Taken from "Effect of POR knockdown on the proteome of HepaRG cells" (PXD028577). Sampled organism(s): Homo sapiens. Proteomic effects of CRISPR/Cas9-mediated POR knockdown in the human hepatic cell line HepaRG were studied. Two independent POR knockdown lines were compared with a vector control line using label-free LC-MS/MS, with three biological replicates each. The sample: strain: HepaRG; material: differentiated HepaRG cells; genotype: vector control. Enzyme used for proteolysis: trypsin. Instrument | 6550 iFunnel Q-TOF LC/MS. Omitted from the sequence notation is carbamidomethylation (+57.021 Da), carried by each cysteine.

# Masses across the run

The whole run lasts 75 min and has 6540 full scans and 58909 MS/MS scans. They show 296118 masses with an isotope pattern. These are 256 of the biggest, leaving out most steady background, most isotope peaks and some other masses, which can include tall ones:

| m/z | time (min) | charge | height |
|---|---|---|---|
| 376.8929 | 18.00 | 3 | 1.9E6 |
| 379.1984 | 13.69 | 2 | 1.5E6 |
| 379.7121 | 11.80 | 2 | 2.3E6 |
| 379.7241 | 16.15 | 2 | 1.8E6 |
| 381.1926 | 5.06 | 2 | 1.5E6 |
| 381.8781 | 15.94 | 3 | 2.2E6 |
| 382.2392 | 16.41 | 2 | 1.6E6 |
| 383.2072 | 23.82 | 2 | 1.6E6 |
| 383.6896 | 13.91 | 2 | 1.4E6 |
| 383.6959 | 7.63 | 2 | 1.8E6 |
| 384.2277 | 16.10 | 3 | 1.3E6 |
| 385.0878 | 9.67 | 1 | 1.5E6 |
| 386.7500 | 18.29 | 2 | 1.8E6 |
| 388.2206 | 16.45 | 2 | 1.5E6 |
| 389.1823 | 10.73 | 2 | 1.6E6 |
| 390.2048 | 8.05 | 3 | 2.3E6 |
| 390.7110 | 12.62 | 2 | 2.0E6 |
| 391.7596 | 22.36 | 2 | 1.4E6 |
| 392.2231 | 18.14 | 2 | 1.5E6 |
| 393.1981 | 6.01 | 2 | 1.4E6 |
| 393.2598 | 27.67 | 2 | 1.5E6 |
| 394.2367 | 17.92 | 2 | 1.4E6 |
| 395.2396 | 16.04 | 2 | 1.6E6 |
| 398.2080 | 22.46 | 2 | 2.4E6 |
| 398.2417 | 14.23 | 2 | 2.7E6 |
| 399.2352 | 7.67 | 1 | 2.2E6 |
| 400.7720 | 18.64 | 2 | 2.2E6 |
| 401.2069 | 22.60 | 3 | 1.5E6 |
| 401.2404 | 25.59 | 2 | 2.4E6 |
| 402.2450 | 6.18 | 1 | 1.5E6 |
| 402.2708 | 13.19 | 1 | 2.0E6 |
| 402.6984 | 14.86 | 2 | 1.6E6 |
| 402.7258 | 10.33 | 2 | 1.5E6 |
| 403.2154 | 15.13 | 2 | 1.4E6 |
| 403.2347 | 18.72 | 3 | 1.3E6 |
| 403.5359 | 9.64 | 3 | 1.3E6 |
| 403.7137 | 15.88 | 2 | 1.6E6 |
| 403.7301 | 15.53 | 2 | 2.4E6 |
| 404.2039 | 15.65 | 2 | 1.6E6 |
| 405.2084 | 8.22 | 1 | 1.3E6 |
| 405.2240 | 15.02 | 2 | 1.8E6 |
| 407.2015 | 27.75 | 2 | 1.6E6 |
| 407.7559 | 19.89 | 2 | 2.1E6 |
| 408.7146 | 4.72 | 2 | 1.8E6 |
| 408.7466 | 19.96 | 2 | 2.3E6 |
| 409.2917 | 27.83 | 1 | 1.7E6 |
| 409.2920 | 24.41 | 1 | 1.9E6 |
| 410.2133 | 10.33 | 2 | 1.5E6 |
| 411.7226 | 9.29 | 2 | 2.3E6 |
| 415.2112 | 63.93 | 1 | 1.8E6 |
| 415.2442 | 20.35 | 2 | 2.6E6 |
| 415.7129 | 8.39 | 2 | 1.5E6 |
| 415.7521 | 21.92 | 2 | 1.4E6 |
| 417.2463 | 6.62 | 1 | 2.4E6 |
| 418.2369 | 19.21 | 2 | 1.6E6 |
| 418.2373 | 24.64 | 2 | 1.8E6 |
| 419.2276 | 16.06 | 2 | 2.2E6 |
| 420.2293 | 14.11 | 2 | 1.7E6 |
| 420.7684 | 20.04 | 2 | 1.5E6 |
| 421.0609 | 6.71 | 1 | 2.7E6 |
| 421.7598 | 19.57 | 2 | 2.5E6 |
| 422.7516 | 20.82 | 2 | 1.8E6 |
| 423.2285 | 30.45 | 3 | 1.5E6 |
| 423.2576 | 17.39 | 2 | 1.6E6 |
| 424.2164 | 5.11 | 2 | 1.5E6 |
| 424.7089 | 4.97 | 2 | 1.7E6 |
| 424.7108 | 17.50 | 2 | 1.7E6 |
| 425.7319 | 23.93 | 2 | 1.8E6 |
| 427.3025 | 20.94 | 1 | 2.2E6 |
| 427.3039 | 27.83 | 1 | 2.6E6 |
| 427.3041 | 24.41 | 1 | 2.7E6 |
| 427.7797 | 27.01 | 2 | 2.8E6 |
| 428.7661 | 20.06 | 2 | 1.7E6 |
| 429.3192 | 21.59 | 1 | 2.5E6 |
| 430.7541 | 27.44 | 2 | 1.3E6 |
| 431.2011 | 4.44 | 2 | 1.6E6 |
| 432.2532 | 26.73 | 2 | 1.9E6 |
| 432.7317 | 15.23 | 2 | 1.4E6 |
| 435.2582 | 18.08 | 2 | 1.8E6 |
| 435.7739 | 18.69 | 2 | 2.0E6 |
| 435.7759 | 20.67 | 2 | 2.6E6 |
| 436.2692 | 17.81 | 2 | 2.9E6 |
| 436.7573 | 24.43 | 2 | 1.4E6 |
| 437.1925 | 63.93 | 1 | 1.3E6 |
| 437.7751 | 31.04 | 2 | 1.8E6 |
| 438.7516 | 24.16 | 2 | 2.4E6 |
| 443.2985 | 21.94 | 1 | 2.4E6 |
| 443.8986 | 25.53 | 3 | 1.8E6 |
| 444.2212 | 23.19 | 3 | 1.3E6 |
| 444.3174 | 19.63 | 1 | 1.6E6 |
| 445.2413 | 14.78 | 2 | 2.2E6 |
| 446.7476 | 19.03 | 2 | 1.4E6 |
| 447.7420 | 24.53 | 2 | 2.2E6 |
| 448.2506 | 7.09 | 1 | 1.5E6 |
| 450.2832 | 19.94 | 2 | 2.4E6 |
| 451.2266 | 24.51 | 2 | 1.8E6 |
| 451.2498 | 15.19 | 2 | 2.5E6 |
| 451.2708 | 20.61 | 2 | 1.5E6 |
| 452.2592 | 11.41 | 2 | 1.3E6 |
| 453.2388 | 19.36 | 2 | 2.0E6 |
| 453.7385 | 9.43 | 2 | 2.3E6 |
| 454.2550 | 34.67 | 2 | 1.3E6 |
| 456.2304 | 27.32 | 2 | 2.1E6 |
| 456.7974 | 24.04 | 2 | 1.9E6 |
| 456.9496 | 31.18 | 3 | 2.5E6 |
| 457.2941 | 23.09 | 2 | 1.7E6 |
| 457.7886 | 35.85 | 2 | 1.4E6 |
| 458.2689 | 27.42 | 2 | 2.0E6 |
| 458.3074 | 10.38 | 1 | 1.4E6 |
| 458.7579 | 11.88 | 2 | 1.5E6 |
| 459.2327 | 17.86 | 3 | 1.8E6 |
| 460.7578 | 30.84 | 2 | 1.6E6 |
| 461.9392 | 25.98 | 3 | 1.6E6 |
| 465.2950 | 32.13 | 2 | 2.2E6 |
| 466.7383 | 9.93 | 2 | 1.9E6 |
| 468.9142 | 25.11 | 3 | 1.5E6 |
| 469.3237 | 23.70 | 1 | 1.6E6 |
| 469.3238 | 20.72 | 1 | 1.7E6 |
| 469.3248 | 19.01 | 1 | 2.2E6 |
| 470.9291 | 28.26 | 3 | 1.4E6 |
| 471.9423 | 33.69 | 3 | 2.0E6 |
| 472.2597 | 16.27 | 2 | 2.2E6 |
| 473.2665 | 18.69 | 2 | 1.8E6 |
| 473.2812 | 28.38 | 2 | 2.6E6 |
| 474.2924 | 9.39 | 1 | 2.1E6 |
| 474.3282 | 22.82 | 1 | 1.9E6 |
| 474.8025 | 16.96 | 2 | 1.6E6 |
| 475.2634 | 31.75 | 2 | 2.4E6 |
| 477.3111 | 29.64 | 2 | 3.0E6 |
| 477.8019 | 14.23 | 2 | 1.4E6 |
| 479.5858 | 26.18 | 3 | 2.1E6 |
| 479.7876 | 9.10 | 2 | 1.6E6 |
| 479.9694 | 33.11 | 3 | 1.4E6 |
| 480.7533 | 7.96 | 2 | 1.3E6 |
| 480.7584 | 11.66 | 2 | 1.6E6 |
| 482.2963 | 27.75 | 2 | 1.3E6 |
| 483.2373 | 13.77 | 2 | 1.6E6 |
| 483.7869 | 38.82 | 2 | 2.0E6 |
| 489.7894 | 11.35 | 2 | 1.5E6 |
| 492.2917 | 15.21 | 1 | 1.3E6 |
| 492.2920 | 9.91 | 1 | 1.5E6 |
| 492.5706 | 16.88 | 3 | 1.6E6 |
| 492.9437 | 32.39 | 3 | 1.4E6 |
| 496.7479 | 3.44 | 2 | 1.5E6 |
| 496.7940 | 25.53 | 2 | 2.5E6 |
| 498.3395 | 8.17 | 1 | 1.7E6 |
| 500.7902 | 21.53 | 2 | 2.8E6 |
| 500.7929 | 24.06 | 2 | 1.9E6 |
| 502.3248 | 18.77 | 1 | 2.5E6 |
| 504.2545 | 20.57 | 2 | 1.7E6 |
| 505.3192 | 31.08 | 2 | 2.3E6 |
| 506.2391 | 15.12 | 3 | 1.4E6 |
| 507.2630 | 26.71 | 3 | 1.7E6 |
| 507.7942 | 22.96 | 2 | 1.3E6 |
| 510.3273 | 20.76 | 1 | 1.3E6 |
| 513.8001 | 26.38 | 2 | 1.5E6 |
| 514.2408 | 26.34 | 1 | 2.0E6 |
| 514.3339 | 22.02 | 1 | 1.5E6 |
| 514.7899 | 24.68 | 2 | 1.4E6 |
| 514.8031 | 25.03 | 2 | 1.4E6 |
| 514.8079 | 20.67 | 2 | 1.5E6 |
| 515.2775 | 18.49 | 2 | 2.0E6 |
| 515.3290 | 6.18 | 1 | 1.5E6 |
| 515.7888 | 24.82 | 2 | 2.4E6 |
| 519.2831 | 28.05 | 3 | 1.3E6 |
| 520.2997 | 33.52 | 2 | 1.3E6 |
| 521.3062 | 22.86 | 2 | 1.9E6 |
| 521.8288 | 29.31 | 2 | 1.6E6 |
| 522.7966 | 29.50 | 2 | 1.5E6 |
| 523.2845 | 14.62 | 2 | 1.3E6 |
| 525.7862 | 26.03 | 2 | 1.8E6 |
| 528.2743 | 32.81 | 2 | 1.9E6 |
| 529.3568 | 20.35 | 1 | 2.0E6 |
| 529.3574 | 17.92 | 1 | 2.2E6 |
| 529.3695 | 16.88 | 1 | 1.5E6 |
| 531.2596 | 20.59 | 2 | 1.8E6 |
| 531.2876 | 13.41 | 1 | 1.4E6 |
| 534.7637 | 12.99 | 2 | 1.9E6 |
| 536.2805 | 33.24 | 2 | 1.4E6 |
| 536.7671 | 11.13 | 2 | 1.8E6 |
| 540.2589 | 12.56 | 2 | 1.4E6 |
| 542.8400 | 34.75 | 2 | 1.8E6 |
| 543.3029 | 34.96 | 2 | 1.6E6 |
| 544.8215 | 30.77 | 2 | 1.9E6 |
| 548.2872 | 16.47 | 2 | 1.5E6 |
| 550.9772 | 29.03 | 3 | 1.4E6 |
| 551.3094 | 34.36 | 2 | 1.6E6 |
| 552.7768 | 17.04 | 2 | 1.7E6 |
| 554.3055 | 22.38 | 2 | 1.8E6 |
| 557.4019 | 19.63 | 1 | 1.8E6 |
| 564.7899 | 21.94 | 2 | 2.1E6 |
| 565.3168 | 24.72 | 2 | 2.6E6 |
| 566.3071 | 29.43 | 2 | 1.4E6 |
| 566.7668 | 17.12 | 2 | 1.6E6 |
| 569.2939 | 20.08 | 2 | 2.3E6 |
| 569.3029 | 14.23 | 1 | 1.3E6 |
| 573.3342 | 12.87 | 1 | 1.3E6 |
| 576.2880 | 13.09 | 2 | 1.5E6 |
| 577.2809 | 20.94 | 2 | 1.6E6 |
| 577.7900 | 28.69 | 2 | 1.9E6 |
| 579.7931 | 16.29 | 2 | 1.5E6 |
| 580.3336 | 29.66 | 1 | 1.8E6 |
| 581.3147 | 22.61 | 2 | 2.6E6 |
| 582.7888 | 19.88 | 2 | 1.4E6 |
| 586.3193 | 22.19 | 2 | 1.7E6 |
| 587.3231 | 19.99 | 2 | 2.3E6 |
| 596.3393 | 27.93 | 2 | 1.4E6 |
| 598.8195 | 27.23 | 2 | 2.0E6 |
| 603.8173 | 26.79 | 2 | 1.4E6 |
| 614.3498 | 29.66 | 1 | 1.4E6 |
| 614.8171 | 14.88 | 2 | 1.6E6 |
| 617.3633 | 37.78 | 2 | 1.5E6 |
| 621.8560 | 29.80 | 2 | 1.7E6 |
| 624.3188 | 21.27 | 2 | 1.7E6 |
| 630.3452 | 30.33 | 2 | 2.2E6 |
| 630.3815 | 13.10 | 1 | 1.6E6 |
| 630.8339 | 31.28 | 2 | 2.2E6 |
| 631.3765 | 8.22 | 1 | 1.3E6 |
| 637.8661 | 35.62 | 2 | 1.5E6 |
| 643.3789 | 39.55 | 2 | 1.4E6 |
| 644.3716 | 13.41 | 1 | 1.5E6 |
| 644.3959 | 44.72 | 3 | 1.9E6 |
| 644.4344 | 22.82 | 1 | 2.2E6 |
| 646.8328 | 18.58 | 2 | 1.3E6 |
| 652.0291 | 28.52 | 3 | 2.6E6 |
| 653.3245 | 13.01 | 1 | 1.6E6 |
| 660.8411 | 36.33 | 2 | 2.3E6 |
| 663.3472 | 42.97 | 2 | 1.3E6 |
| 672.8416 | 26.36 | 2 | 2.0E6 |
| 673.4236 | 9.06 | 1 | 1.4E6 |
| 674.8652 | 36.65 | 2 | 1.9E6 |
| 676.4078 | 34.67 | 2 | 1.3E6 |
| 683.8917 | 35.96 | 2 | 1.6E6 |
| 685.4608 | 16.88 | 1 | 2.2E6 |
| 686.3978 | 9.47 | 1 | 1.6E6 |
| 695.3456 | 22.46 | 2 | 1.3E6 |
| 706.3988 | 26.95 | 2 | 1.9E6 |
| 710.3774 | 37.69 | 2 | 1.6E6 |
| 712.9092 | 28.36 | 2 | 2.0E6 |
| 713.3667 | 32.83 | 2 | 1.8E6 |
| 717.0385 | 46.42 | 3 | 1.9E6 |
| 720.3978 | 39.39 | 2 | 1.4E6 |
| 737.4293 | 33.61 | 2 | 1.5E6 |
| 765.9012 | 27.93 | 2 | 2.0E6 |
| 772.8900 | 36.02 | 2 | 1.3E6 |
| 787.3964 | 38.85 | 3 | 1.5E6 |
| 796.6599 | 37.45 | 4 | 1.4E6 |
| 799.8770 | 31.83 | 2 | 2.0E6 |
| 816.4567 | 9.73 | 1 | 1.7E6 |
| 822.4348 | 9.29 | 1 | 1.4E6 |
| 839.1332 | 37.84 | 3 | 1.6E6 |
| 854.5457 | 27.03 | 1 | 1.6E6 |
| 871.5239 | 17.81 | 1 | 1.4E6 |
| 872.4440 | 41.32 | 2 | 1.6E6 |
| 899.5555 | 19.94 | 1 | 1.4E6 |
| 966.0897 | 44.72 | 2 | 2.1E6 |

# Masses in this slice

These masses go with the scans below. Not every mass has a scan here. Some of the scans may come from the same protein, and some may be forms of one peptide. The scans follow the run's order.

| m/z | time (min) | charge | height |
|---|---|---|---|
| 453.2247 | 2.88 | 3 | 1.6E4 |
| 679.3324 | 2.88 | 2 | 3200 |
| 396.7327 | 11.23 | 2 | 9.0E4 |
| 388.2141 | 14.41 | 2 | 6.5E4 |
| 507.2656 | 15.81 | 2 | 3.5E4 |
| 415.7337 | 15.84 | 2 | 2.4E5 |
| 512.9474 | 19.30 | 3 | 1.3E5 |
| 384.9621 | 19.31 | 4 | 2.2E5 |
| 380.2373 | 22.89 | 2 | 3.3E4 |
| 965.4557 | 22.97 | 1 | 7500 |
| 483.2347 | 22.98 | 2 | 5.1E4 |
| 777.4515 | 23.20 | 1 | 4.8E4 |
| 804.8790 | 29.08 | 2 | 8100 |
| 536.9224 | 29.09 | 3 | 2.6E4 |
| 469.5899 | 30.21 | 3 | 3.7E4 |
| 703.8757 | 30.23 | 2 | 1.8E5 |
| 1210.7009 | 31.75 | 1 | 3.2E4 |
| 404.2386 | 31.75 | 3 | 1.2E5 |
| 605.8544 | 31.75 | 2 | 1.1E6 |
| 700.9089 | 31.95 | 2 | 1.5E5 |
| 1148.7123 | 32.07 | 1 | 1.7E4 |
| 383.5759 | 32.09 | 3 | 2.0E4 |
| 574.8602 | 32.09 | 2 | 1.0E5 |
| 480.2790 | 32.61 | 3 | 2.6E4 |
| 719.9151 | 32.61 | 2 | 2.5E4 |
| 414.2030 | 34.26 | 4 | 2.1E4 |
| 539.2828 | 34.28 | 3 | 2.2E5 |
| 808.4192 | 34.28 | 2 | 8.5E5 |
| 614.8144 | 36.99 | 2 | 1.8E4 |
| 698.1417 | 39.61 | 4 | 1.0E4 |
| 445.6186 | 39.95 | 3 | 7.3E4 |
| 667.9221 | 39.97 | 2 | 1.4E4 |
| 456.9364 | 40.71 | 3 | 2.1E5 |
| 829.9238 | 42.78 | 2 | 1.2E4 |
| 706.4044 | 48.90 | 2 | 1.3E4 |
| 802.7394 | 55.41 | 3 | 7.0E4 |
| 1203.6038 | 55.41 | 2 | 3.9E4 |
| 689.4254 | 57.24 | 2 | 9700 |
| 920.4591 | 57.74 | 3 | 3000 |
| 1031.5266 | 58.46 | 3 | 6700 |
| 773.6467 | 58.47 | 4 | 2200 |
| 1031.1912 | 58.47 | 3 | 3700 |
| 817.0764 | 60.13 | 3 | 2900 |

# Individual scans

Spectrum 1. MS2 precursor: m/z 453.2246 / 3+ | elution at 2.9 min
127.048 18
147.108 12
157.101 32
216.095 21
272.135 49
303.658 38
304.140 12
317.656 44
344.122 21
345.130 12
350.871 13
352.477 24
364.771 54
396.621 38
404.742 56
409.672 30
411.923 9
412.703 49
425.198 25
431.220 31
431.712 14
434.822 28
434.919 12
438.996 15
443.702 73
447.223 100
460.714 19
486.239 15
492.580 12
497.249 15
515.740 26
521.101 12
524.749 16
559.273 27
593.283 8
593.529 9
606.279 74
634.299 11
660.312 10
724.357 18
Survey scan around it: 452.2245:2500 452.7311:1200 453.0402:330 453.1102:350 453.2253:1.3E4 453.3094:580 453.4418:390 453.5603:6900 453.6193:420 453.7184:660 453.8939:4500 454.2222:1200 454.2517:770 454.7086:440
Assignments:
ion	m/z
b2	272.14
b6^2	317.66
b8^2	425.20
y8^2	431.22
parent-18^3	447.22
b9^2	460.71
y10-18^2	486.24
b5	497.25
b11-18^2	515.74
b11^2	524.75
b12^2	606.28
b6	634.30
y7	724.36
Interpretation: RDPAGHSQAGAYK (very strong, 99%)
Protein: Isoform 2 of D-glutamate cyclase, mitochondrial (DGLUCY, Q7Z3D6-2) (or a close relative)

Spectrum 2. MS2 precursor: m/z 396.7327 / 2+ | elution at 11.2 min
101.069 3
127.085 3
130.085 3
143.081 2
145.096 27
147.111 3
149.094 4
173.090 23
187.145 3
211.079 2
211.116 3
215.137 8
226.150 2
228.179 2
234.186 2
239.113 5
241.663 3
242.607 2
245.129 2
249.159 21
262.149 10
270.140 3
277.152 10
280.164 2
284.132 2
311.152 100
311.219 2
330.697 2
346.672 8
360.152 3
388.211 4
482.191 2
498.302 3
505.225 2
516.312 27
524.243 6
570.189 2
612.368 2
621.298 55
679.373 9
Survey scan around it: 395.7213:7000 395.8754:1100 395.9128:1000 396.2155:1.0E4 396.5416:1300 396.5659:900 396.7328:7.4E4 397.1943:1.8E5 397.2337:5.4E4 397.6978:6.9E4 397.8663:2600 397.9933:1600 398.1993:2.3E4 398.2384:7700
Assignments:
ion	m/z
y1-17	130.09
y1	147.11
a2	249.16
b2	277.15
y5	516.31
y6	679.37
Interpretation: LYGAQIK (weak, 45%)
Protein: CBY1-interacting BAR domain-containing protein 2 (CIBAR2, Q6ZTR7), if the peptide is right

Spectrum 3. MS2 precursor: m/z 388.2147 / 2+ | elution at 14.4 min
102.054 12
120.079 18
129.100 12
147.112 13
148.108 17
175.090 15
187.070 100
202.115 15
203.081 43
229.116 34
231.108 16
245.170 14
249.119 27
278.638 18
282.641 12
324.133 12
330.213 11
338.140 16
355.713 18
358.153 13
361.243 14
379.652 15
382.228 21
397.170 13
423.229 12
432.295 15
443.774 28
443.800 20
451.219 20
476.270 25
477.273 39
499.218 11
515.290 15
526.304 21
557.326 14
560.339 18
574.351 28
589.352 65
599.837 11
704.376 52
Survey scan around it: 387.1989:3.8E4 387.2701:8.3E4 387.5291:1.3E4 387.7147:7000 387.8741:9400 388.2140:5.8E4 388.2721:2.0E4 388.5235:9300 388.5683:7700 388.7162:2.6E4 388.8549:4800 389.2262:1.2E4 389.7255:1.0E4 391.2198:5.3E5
Assignments:
ion	m/z
y1-18	129.10
y1	147.11
b2	187.07
y3	361.24
b4-18	397.17
y4	476.27
y5	589.35
y6	704.38
Interpretation: ADIDLTK (strong, 95%)
Protein: Small ribosomal subunit protein uS13 (RPS18, P62269) (or a close relative)

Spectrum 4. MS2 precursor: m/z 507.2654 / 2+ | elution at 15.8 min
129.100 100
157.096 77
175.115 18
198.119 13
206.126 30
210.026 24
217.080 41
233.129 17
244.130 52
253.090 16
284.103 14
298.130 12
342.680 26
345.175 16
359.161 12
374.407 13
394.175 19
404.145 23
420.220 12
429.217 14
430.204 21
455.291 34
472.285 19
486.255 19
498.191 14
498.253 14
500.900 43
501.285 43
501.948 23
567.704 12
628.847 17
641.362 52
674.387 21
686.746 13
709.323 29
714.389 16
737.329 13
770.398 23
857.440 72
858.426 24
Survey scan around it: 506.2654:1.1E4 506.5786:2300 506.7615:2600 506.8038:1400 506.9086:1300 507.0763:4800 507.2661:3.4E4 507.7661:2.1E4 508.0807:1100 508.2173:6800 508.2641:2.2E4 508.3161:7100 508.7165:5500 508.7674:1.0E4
Assignments:
ion	m/z
a2	129.10
b2	157.10
SE internal	217.08
b3	244.13
y8-18^2	420.22
y4	429.22
b5	486.26
parent-18^2	498.25
y6	641.36
y7	770.40
y8	857.44
Interpretation: GVSEIVQN[-17.0265]GK (very weak, 35%); or GVSEIVQ[-17.0265]NGK (very weak, 25%)
Protein: Fatty acid-binding protein, liver (FABP1, P07148), if the peptide is right

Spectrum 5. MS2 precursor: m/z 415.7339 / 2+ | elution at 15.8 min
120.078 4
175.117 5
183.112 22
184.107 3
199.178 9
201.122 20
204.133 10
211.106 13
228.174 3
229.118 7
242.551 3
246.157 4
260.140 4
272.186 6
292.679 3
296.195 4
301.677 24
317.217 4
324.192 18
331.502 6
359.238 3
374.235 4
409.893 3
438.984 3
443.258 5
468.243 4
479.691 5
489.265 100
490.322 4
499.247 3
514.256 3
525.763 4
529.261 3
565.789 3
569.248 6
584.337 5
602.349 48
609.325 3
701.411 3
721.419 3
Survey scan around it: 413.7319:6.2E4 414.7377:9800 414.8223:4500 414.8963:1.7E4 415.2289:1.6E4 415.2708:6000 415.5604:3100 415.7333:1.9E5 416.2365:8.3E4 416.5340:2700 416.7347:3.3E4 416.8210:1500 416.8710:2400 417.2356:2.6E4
Assignments:
ion	m/z
a2	201.12
y2	204.13
b2-18	211.11
b2	229.12
y6^2	301.68
y3	317.22
b3-18	324.19
y4	374.24
y5	489.27
b5	514.26
y6	602.35
b6-18	609.33
y7	701.41
Interpretation: EVLN[+0.9840]GLGK (very strong, 99%)
Protein: Amine oxidase [flavin-containing] A (MAOA, P21397)

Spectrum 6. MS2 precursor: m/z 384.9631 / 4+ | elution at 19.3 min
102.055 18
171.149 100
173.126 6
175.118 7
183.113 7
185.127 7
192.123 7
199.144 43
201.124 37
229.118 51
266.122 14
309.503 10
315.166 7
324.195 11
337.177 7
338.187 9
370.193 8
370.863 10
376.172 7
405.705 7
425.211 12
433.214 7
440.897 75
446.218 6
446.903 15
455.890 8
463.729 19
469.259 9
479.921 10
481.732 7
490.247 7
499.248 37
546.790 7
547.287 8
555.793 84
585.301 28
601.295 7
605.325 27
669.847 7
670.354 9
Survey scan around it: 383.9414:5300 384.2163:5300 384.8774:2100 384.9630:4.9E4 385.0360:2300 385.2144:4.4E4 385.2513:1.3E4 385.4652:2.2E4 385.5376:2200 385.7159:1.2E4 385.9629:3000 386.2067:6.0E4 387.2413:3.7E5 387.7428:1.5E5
Assignments:
ion	m/z
immonium E	102.06
a2	171.15
y1	175.12
LA internal	185.13
b2	199.14
VE-28 internal	201.12
VE internal	229.12
AGH internal	266.12
y5^2	338.19
y10^3	370.86
y3	425.21
y12^3	446.90
y8^2	463.73
y13^3	479.92
y9-18^2	490.25
y9^2	499.25
y10-18^2	546.79
y10-17^2	547.29
y10^2	555.79
y11^2	605.33
y12^2	669.85
y12^2+i	670.35
Interpretation: VVEVLAGHGHLYSR (very strong, 99%)
Protein: Fatty acid synthase (FASN, P49327)

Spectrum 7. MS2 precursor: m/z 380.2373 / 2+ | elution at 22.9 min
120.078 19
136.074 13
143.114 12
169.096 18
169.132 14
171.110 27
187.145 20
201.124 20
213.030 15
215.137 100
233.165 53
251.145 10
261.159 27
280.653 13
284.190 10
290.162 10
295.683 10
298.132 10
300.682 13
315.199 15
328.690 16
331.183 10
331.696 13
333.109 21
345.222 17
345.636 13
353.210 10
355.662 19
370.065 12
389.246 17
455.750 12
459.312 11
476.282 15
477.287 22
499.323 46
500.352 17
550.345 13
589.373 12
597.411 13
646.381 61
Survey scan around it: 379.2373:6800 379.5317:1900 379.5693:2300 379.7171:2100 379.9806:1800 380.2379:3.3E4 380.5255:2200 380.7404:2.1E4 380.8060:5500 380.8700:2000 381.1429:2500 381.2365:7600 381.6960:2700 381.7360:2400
Assignments:
ion	m/z
a2	143.11
b2	171.11
b3	284.19
b4-18	353.21
y3	389.25
y4	476.28
y5	589.37
y6	646.38
Interpretation: LGISLTR (weak, 60%); or LGLSKNK (very weak, 15%)

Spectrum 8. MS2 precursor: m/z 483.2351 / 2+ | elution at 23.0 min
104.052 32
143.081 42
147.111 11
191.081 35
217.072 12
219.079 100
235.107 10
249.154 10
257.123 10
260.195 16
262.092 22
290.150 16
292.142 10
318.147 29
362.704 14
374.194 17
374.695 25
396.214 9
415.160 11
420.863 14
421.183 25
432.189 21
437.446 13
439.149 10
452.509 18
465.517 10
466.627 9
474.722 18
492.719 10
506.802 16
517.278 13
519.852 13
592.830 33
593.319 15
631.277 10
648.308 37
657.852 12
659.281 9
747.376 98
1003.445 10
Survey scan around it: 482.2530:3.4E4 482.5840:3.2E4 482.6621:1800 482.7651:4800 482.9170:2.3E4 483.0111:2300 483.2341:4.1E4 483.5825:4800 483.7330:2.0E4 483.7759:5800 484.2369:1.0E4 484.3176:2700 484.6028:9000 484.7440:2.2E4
Assignments:
ion	m/z
immonium M	104.05
a2	191.08
b2	219.08
y2	290.15
b3	318.15
y6^2	374.19
b4-17	415.16
y3	421.18
b4	432.19
parent-17^2	474.72
y5-17	631.28
y5	648.31
b6-17	659.28
y6	747.38
Interpretation: SMVNLMDR (strong, 90%)
Protein: Calpain-1 catalytic subunit (CAPN1, P07384)

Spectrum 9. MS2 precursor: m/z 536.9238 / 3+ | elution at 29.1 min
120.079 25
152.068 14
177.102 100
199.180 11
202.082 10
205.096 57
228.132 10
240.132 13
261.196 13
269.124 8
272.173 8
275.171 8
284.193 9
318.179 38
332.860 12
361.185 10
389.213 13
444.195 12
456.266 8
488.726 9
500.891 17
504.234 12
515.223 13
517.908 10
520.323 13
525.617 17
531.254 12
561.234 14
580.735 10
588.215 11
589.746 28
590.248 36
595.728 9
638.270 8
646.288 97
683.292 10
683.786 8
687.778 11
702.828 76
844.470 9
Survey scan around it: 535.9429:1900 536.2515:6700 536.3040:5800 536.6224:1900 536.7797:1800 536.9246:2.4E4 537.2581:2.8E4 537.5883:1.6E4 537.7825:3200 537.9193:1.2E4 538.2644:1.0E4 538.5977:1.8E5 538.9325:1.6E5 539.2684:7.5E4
Assignments:
ion	m/z
immonium F	120.08
a2	177.10
b2	205.10
y2	275.17
b3	318.18
y3	389.21
y13^3	517.91
y9^2	561.23
y10-18^2	580.74
y10^2	589.75
y10^2+i	590.25
y11^2	646.29
y12^2	702.83
Interpretation: GFLIGDHSDMFNQK (strong, 90%)
Protein: Glucokinase regulatory protein (GCKR, Q14397)

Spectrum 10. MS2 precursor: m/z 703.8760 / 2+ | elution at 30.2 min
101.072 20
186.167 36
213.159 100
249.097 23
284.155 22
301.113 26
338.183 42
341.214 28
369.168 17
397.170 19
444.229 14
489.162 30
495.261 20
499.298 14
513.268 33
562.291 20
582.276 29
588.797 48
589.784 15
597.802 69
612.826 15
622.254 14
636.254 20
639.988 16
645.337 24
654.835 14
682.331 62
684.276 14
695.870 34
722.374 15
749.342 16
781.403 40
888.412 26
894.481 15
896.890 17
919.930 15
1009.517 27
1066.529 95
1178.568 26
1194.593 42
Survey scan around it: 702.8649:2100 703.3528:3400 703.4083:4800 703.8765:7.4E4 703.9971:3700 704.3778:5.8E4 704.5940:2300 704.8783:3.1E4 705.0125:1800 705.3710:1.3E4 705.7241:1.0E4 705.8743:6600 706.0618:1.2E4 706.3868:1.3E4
Assignments:
ion	m/z
immonium Q	101.07
b2	213.16
QGD internal	301.11
y2	338.18
b3	341.21
VMNV internal	444.23
b5-18	495.26
b5	513.27
y10-18^2	588.80
y10^2	597.80
y11-18^2	645.34
y5	682.33
y6	781.40
y7	894.48
y8	1009.52
y9	1066.53
y10	1194.59
Interpretation: VLQGDLVMNVYR (very strong, 99%)
Protein: Fatty acid synthase (FASN, P49327)

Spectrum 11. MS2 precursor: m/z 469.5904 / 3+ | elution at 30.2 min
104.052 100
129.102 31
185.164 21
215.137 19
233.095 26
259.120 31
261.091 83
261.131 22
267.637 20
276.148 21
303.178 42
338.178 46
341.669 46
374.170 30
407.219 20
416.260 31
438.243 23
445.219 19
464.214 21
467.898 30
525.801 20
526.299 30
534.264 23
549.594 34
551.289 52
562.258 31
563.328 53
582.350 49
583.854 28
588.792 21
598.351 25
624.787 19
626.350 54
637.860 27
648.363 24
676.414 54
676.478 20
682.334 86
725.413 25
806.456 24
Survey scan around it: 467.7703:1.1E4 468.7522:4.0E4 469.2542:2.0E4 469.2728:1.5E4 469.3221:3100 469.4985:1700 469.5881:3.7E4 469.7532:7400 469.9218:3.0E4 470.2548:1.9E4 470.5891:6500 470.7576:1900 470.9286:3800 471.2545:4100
Assignments:
ion	m/z
immonium M	104.05
a2	185.16
y4-17^2	267.64
y4^2	276.15
y2	338.18
y5^2	341.67
y4-17	534.26
y4	551.29
y10-18^2	588.79
a6	598.35
b6	626.35
y5	682.33
b7	725.41
Interpretation: VLQGDLVMNVYR (strong, 90%)
Protein: Fatty acid synthase (FASN, P49327)
Probably mixed in: MELFLAGR (2+), giving y3 303.18, b3 374.17, y4 416.26, y5 563.33

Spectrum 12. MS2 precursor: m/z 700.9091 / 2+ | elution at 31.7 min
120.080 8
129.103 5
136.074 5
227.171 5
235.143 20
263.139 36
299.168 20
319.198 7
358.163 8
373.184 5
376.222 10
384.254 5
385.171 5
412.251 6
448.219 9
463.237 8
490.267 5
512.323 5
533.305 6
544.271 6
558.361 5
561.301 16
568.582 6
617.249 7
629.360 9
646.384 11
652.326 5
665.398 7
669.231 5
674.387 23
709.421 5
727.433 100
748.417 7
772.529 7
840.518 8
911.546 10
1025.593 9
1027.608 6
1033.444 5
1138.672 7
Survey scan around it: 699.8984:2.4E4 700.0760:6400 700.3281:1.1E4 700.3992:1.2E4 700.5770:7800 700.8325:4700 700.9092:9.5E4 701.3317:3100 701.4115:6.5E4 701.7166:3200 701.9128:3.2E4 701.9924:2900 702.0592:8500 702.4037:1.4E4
Assignments:
ion	m/z
y1-18	129.10
immonium Y	136.07
a2	235.14
b2	263.14
INA internal	299.17
y3	319.20
b3	376.22
y8-17^2	412.25
b4	490.27
a5	533.31
b5-17	544.27
b5	561.30
b6	674.39
y7-18	709.42
y7	727.43
y8	840.52
y9	911.55
y10	1025.59
y11	1138.67
Interpretation: YVINAIPPTLTAK (very strong, 99%)
Protein: Amine oxidase [flavin-containing] A (MAOA, P21397)

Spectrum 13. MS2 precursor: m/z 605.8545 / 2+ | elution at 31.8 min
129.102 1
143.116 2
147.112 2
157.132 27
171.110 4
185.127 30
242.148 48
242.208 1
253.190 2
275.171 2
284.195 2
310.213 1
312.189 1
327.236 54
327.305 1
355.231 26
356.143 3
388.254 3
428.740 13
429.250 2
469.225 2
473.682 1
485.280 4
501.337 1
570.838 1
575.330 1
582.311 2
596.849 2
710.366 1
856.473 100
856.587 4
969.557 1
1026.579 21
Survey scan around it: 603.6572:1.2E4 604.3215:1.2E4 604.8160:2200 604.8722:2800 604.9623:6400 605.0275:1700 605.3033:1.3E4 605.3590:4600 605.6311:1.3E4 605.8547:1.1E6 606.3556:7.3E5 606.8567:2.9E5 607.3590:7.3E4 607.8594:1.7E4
Assignments:
ion	m/z
y1-18	129.10
IG-28 internal	143.12
y1	147.11
a2	157.13
IG internal	171.11
b2	185.13
b3	242.15
y2	275.17
IGL internal	284.20
a4	327.24
b4	355.23
PEE internal	356.14
y3	388.25
y7^2	428.74
LPEE internal	469.23
y8^2	485.28
y4	501.34
PEELI internal	582.31
parent-18^2	596.85
b7	710.37
y7	856.47
y8	969.56
y9	1026.58
Interpretation: AIGLPEELIQK (very strong, 99%)
Protein: Fatty acid-binding protein, liver (FABP1, P07148)

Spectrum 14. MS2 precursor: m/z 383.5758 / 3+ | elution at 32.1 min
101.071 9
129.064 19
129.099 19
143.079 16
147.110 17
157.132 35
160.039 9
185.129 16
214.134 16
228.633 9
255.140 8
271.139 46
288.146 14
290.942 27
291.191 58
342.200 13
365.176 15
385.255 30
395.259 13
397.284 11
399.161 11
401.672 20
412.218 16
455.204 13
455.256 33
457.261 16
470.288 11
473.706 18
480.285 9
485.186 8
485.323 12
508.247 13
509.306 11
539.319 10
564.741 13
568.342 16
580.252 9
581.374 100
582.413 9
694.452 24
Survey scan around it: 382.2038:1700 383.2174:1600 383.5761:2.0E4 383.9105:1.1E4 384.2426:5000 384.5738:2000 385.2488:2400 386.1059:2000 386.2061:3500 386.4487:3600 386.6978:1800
Assignments:
ion	m/z
immonium Q	101.07
a2	157.13
b2	185.13
AAQ internal	271.14
y5^2	291.19
y3	385.26
b5	455.26
b6	568.34
y5	581.37
y6	694.45
Interpretation: ALAAQLPVLPR (strong, 90%)
Protein: Oxaloacetate tautomerase FAHD2A, mitochondrial (FAHD2A, Q96GK7)

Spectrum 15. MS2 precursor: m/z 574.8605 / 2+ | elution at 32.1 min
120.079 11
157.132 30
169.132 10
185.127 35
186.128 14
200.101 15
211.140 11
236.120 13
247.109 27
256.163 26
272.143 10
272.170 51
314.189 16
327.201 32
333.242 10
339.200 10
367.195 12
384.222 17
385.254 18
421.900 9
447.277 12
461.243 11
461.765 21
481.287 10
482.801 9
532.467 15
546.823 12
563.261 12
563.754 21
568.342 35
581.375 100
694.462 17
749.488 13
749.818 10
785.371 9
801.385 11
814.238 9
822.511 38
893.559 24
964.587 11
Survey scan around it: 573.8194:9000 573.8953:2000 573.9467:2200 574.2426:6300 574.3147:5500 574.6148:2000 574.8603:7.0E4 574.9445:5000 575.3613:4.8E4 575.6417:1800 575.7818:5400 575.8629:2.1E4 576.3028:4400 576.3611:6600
Same neutral mass as scan 14, in a different charge state and at about the same time. Shared peaks include scan 14's b2, b6, y3, y5 and y6.
Assignments:
ion	m/z
a2	157.13
b2	185.13
AQ internal	200.10
b3	256.16
y2	272.17
b4	327.20
QLP internal	339.20
LAAQ internal	384.22
y3	385.25
y8^2	447.28
y9^2	482.80
b6	568.34
y5	581.38
y6	694.46
y7	822.51
y8	893.56
y9	964.59
Interpretation: ALAAQLPVLPR (very strong, 99%)
Protein: Oxaloacetate tautomerase FAHD2A, mitochondrial (FAHD2A, Q96GK7)

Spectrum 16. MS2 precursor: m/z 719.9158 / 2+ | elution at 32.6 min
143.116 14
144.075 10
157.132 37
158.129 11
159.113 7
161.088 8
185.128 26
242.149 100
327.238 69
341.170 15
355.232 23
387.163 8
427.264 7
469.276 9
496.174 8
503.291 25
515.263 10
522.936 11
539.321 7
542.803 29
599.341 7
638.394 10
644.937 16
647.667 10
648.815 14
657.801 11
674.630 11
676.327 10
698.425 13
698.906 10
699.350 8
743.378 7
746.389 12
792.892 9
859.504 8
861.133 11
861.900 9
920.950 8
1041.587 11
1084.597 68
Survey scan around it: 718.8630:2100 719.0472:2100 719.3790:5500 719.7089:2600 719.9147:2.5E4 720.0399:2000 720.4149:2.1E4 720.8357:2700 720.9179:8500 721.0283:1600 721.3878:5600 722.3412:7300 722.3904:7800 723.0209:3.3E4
Assignments:
ion	m/z
a2	157.13
b2	185.13
b3	242.15
a4	327.24
b4	355.23
IQKG internal	427.26
y4	503.29
y9^2	542.80
y10^2	599.34
y9	1084.60
Interpretation: AIGLPEELIQKGK[+43.0058] (very weak, 20%); or AIGLPEELIQK[+43.0058]GK (very weak, 20%)
Protein: Fatty acid-binding protein, liver (FABP1, P07148), if the peptide is right

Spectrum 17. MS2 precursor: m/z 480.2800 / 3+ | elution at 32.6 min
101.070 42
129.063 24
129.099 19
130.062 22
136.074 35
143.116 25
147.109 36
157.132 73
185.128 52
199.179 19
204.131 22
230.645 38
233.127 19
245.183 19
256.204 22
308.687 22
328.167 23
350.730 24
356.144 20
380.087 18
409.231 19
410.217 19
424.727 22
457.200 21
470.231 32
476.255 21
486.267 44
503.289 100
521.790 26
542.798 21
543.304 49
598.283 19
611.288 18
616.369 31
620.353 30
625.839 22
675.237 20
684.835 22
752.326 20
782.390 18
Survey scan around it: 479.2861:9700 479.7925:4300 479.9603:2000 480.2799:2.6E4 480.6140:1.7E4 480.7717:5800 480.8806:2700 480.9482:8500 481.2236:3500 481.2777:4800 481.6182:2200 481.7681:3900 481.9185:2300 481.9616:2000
Assignments:
ion	m/z
immonium Q	101.07
y1-18	129.10
y1	147.11
a2	157.13
b2	185.13
y2	204.13
y5^2	308.69
PEE internal	356.14
y4-17	486.27
y4	503.29
y9^2	542.80
y5	616.37
Interpretation: AIGLPEELIQK[+43.0058]GK (weak, 40%)
Protein: Fatty acid-binding protein, liver (FABP1, P07148), if the peptide is right

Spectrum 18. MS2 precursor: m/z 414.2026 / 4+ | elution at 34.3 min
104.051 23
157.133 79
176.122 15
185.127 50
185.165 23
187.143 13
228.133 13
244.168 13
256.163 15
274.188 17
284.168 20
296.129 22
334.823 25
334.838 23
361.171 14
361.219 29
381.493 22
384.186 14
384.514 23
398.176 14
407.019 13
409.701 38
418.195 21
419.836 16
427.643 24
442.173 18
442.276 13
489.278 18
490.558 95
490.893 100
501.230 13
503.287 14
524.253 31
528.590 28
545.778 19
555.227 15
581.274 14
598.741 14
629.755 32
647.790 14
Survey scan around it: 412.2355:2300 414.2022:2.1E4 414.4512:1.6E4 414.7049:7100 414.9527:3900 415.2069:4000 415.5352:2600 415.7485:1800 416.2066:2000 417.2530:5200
Assignments: nothing assigned
Interpretation: no reliable match

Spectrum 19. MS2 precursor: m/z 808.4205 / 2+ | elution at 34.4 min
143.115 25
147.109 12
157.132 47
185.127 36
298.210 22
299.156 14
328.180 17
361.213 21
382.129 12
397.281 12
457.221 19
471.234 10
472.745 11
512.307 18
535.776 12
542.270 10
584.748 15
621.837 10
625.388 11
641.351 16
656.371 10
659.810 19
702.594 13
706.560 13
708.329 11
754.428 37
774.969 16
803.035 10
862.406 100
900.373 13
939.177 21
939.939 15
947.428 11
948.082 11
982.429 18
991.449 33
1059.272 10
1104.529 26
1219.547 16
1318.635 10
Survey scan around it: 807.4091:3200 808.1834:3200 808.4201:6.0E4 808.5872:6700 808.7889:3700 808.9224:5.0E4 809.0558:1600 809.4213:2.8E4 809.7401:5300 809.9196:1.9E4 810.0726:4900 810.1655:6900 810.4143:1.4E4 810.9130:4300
Assignments:
ion	m/z
a2	157.13
b2	185.13
b3	298.21
y3	361.21
b4	397.28
b5	512.31
b6	625.39
y12^2	659.81
y6	708.33
b7	754.43
y8	862.41
y9	991.45
y10	1104.53
y11	1219.55
y12	1318.64
Interpretation: AILVDLEPGTMDSVR (very strong, 99%)
Protein: Tubulin beta chain (TUBB, P07437) (or a close relative)

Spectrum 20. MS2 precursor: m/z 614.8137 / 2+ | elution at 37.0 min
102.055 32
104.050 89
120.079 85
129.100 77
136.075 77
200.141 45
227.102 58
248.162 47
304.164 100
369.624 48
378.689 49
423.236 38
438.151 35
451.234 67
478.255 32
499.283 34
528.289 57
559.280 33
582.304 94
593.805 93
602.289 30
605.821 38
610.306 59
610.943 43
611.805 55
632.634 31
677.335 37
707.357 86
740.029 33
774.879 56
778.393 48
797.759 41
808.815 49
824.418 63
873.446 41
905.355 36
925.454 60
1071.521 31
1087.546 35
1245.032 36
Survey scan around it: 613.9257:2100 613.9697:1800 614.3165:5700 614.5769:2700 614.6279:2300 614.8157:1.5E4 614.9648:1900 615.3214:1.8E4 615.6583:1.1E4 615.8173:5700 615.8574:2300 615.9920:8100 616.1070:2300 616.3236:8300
Assignments:
ion	m/z
immonium E	102.06
immonium F	120.08
a1	129.10
y2	248.16
b2	304.16
a3	423.24
b3	451.23
parent-18^2	605.82
y7	707.36
y8	778.39
y9	925.45
Interpretation: [+43.0058]-IFFAGTETATK (very weak, 35%)
Protein: Amine oxidase [flavin-containing] A (MAOA, P21397), if the peptide is right

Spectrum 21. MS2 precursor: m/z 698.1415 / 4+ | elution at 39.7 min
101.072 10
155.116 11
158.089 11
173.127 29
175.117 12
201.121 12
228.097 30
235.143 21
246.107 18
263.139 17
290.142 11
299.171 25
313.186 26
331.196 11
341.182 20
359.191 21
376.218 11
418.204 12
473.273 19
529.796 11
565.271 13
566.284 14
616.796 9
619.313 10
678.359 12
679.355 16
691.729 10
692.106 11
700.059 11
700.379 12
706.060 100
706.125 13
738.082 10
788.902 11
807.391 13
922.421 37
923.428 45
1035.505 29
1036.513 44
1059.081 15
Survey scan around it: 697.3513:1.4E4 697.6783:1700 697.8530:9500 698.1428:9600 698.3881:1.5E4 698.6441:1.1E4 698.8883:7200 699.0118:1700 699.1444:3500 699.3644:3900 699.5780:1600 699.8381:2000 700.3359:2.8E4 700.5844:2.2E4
Assignments: nothing assigned
Interpretation: unknown

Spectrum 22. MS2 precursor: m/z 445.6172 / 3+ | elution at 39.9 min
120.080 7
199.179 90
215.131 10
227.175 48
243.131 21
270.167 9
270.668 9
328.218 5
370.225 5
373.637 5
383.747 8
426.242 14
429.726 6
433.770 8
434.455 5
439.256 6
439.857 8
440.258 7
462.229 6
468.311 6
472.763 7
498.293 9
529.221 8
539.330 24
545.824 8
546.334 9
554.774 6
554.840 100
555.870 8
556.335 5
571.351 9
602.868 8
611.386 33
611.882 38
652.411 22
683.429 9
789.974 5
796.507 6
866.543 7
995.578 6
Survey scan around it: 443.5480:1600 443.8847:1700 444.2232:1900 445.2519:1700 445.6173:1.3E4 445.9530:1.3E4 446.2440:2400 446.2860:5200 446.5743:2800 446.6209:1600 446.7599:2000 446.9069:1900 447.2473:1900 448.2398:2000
Assignments:
ion	m/z
a2	199.18
b2	227.18
LE internal	243.13
y5^2	270.17
y10^3	370.23
y4	426.24
y8^2	433.77
y9^2	498.29
y5	539.33
y10-18^2	545.82
y10-17^2	546.33
y10^2	554.84
y11-17^2	602.87
y11^2	611.39
y11^2+i	611.88
y6	652.41
b6	683.43
b7	796.51
y8	866.54
y9	995.58
Interpretation: ILLETLLLAAHK (very strong, 99%)
Protein: Glucokinase regulatory protein (GCKR, Q14397)

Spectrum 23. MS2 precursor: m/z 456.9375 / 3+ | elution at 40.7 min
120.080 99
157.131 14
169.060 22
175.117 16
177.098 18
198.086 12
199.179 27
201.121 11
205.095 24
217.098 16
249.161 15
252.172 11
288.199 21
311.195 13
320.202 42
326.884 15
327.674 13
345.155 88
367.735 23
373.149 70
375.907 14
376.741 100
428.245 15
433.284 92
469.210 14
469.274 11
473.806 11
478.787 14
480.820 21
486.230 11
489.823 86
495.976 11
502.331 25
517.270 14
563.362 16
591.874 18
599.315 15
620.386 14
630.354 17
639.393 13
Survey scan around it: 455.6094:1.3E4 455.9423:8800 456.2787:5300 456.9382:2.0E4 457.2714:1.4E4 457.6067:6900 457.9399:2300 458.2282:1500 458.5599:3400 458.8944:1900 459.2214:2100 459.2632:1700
Assignments:
ion	m/z
immonium F	120.08
b2-18	169.06
y1	175.12
GF internal	205.10
y2	288.20
y5-18^2	311.20
y5^2	320.20
y6-18^2	367.74
b4-18	373.15
y9^3	375.91
y6^2	376.74
y7^2	433.28
y8-18^2	480.82
b5-18	486.23
y8^2	489.82
y4	502.33
y9^2	563.36
y10^2	591.87
b6-18	599.32
y11^2	620.39
y5	639.39
Interpretation: EGGFLLLHTLLR (very strong, 99%)
Protein: Fatty acid synthase (FASN, P49327)

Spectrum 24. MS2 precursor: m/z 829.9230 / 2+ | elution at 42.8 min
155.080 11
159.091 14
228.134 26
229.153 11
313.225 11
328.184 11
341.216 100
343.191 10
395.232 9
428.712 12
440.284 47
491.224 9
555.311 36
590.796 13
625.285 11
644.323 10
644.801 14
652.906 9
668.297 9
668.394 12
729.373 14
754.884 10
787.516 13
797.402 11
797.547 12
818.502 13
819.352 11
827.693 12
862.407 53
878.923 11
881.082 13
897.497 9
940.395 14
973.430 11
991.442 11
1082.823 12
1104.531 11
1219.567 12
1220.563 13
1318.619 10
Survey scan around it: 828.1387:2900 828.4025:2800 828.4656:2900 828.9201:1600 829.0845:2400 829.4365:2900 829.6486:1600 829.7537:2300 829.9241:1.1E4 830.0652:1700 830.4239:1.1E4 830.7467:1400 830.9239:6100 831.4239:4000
Assignments:
ion	m/z
PG internal	155.08
b2	228.13
a3	313.23
LVD internal	328.18
b3	341.22
b4	440.28
b5	555.31
b6	668.39
y8	862.41
y9-18	973.43
y9	991.44
y10	1104.53
y11	1219.57
y11+i	1220.56
y12	1318.62
Interpretation: [+43.0058]-AILVDLEPGTMDSVR (weak, 40%)
Protein: Tubulin beta chain (TUBB, P07437) (or a close relative), if the peptide is right

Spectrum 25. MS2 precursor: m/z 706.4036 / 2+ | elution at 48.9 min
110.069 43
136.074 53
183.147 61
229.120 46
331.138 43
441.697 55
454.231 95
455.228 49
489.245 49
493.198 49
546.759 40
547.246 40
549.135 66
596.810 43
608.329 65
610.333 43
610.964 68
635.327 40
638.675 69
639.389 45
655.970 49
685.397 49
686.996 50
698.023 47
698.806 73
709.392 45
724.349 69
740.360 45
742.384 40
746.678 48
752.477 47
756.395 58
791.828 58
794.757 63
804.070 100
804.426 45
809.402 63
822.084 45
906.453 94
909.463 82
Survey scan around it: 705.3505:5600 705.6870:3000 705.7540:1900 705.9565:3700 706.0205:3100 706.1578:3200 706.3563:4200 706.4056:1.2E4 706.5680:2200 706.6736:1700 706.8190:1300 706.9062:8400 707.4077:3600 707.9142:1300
Assignments:
ion	m/z
immonium H	110.07
b5	547.25
y5	639.39
y6	752.48
Interpretation: [+43.0058]-EGGFLLLHTLLR (very weak, 30%)
Protein: Fatty acid synthase (FASN, P49327), if the peptide is right

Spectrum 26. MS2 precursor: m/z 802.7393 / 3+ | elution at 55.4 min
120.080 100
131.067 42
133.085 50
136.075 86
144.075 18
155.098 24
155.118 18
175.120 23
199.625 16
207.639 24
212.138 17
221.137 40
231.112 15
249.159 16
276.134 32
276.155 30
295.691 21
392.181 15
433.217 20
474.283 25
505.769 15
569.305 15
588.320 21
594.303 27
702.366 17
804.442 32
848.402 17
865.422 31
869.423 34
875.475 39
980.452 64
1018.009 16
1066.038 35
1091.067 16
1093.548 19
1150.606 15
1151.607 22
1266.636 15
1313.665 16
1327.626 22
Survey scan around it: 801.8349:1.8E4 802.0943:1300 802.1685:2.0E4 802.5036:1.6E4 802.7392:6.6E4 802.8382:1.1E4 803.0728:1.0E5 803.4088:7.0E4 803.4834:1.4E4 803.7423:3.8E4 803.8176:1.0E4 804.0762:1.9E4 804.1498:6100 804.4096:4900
Assignments:
ion	m/z
immonium F	120.08
immonium Y	136.08
y1	175.12
b3	276.13
YLD internal	392.18
y6^2	433.22
y3	474.28
b6	569.31
y4	588.32
PPVWN internal	594.30
y5	702.37
y6-17	848.40
y6	865.42
b8	869.42
y7	980.45
y17^2	1066.04
y8	1093.55
b11	1150.61
b12	1313.67
y10	1327.63
Interpretation: GAFPPVWNPIAYLDYNNLWR (very strong, 99%)
Protein: Amine oxidase [flavin-containing] A (MAOA, P21397)

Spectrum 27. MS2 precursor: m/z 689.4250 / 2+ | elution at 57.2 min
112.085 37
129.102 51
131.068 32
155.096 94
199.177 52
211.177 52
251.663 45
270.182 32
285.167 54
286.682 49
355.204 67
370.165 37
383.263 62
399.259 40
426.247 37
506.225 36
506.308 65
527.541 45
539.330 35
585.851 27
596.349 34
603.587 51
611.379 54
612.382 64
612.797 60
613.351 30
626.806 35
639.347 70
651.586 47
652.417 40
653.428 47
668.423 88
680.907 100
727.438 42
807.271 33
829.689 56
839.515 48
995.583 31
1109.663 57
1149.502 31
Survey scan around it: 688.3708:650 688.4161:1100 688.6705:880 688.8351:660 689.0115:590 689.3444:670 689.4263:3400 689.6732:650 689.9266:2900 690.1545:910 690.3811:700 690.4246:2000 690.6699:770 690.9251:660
Compared with scan 22, this peptide measures about 43.01 Da heavier. The peaks in common include scan 22's y4, y5, y6, y9 and y11^2. Moved by the same mass: that scan's b2 to 270.18, b7 to 839.52.
Assignments:
ion	m/z
a1	129.10
b2	270.18
y3	355.20
b3	383.26
y4	426.25
y5	539.33
y11^2	611.38
b5	613.35
y6	652.42
parent-17^2	680.91
b7	839.52
y9	995.58
Interpretation: [+43.0058]-ILLETLLLAAHK (strong, 85%)
Protein: Glucokinase regulatory protein (GCKR, Q14397)

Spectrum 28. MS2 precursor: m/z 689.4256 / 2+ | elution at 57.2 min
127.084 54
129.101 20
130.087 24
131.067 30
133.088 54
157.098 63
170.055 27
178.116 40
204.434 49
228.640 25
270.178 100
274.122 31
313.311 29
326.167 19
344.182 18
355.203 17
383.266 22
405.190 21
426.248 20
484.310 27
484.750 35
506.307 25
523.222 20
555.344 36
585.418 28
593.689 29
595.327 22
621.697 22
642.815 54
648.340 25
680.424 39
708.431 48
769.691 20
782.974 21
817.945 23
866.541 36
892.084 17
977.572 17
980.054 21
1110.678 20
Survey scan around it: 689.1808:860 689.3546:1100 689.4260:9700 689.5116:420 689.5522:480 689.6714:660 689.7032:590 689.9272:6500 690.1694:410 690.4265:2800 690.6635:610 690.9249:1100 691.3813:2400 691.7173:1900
The same precursor as scan 27 and at about the same time. Recurring here: that scan's b2, b3, y3 and y4.
Assignments:
ion	m/z
a1	129.10
y1-17	130.09
b1	157.10
b2	270.18
LET internal	344.18
y3	355.20
b3	383.27
y4	426.25
parent-18^2	680.42
b6-18	708.43
y8	866.54
y9-18	977.57
Interpretation: [+43.0058]-ILLETLLLAAHK (strong, 85%)
Protein: Glucokinase regulatory protein (GCKR, Q14397)

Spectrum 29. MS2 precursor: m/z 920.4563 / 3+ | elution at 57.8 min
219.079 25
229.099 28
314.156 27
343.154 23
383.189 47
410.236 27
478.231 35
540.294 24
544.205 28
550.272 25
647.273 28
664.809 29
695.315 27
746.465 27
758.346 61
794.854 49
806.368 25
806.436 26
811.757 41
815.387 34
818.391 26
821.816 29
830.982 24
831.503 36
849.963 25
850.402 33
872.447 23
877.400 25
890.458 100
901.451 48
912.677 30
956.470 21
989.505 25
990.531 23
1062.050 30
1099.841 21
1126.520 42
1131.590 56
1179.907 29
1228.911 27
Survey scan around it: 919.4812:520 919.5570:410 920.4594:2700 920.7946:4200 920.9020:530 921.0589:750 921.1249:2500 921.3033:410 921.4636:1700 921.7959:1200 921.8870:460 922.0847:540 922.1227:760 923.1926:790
Assignments: nothing assigned
Interpretation: no confident match

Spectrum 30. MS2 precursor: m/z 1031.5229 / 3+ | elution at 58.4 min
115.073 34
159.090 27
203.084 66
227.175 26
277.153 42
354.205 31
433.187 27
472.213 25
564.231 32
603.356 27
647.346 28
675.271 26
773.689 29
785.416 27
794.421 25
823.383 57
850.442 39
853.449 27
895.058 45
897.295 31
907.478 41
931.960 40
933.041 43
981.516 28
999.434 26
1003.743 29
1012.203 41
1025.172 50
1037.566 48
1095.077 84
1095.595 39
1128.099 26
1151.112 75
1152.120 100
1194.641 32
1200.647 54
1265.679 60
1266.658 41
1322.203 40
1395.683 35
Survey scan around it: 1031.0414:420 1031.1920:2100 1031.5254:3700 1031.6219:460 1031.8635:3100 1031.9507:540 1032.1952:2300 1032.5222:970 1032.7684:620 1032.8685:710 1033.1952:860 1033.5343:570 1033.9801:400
Assignments: nothing assigned
Interpretation: no confident match

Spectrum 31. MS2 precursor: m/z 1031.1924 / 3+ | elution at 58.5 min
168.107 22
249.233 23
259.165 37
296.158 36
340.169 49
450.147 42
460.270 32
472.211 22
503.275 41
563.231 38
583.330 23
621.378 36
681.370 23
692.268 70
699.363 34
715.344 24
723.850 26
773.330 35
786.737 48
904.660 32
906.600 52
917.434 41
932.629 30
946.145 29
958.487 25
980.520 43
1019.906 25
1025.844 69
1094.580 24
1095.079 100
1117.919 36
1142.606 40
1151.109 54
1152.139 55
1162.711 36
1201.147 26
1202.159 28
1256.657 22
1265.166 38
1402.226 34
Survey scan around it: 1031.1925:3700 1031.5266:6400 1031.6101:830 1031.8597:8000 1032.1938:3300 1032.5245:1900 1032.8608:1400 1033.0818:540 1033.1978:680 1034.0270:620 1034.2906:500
Assignments:
ion	m/z
b4	450.15
y4	460.27
b5	563.23
b6	692.27
b7-18	773.33
y17^2	980.52
y19^2	1094.58
y20-17^2	1142.61
y20^2	1151.11
y22-17^2	1256.66
y22^2	1265.17
Interpretation: MASCLEVLDLFLNQPHMVLSSFVLAEK (strong, 90%)
Protein: Fatty acid synthase (FASN, P49327)

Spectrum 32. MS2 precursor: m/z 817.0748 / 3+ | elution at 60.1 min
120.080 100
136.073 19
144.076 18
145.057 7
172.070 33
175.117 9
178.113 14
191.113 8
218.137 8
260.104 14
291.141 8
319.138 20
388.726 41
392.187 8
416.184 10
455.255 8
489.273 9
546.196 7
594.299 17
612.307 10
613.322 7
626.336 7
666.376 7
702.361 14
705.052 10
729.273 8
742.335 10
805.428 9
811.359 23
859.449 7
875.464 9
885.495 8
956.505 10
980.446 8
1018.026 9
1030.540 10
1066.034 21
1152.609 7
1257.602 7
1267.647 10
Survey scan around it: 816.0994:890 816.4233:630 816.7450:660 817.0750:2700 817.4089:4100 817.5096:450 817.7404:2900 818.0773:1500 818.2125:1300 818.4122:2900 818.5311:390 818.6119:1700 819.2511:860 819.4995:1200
Assignments:
ion	m/z
immonium F	120.08
immonium Y	136.07
a2	144.08
b2	172.07
y1	175.12
a3	291.14
b3	319.14
b4	416.18
b6-18	594.30
b6	612.31
y5	702.36
y7	980.45
y17^2	1066.03
Interpretation: [+43.0058]-GAFPPVWNPIAYLDYNNLWR (weak, 40%)
Protein: Amine oxidase [flavin-containing] A (MAOA, P21397), if the peptide is right

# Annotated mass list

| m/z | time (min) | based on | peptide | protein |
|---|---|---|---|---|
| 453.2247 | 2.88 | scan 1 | RDPAGHSQAGAYK | DGLUCY (or a close relative) |
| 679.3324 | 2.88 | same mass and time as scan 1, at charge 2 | RDPAGHSQAGAYK | DGLUCY (or a close relative) |
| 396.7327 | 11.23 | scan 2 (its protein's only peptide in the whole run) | LYGAQIK (only a guess) | CIBAR2, if the peptide is right (rests on one peptide) |
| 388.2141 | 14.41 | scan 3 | ADIDLTK | RPS18 (or a close relative) |
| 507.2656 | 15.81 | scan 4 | GVSEIVQN[-17.0265]GK (only a guess) | FABP1, if the peptide is right |
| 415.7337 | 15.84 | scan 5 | EVLN[+0.9840]GLGK | MAOA |
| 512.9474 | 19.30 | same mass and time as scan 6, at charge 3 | VVEVLAGHGHLYSR | FASN |
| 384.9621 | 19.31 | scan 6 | VVEVLAGHGHLYSR | FASN |
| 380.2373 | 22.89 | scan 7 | LGISLTR (uncertain) | - |
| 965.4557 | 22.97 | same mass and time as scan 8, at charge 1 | SMVNLMDR | CAPN1 |
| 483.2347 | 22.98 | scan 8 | SMVNLMDR | CAPN1 |
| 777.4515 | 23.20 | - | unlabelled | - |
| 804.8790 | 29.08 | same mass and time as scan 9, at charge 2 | GFLIGDHSDMFNQK | GCKR |
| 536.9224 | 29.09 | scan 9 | GFLIGDHSDMFNQK | GCKR |
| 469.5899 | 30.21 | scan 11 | VLQGDLVMNVYR | FASN |
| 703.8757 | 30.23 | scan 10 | VLQGDLVMNVYR | FASN |
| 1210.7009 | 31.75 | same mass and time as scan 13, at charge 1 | AIGLPEELIQK | FABP1 |
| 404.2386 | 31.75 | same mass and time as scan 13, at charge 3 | AIGLPEELIQK | FABP1 |
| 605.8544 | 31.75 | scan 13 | AIGLPEELIQK | FABP1 |
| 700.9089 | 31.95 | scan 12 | YVINAIPPTLTAK | MAOA |
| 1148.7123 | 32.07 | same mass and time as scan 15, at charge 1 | ALAAQLPVLPR | FAHD2A |
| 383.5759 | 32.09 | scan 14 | ALAAQLPVLPR | FAHD2A |
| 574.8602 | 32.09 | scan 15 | ALAAQLPVLPR | FAHD2A |
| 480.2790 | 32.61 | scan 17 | AIGLPEELIQK[+43.0058]GK (only a guess) | FABP1, if the peptide is right |
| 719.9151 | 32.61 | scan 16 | AIGLPEELIQKGK[+43.0058] (only a guess) | FABP1, if the peptide is right |
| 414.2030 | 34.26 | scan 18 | unlabelled | - |
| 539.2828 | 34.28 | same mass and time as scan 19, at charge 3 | AILVDLEPGTMDSVR | TUBB (or a close relative) |
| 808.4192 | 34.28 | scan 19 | AILVDLEPGTMDSVR | TUBB (or a close relative) |
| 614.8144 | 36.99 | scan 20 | [+43.0058]-IFFAGTETATK (only a guess) | MAOA, if the peptide is right |
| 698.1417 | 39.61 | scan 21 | unlabelled | - |
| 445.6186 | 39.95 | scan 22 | ILLETLLLAAHK | GCKR |
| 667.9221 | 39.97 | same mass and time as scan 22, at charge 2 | ILLETLLLAAHK | GCKR |
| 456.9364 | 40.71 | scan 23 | EGGFLLLHTLLR | FASN |
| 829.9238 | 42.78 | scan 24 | [+43.0058]-AILVDLEPGTMDSVR (only a guess) | TUBB (or a close relative), if the peptide is right |
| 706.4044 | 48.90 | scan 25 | [+43.0058]-EGGFLLLHTLLR (only a guess) | FASN, if the peptide is right |
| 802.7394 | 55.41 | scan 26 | GAFPPVWNPIAYLDYNNLWR | MAOA |
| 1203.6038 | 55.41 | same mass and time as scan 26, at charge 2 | GAFPPVWNPIAYLDYNNLWR | MAOA |
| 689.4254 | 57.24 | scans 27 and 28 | [+43.0058]-ILLETLLLAAHK | GCKR |
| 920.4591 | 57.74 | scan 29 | unlabelled | - |
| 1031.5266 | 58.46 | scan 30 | unlabelled | - |
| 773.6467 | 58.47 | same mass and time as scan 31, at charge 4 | MASCLEVLDLFLNQPHMVLSSFVLAEK | FASN |
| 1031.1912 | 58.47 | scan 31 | MASCLEVLDLFLNQPHMVLSSFVLAEK | FASN |
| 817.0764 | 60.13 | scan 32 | [+43.0058]-GAFPPVWNPIAYLDYNNLWR (only a guess) | MAOA, if the peptide is right |

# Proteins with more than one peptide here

- Scans 5, 12 and 26: 3 peptides of Amine oxidase [flavin-containing] A (MAOA, P21397). These scans cover residues 110-129, 268-280 and 458-465 of its 527 residues. Scans 20 and 32 may belong here too.
- Scans 6, 10, 11, 23 and 31: 4 peptides of Fatty acid synthase (FASN, P49327). These scans cover residues 1242-1255, 1338-1349, 1496-1507 and 2088-2114 of its 2511 residues. Scan 25 may belong here too.
- Scans 9, 22, 27 and 28: 2 peptides of Glucokinase regulatory protein (GCKR, Q14397). These scans cover residues 268-279 and 362-375 of its 625 residues.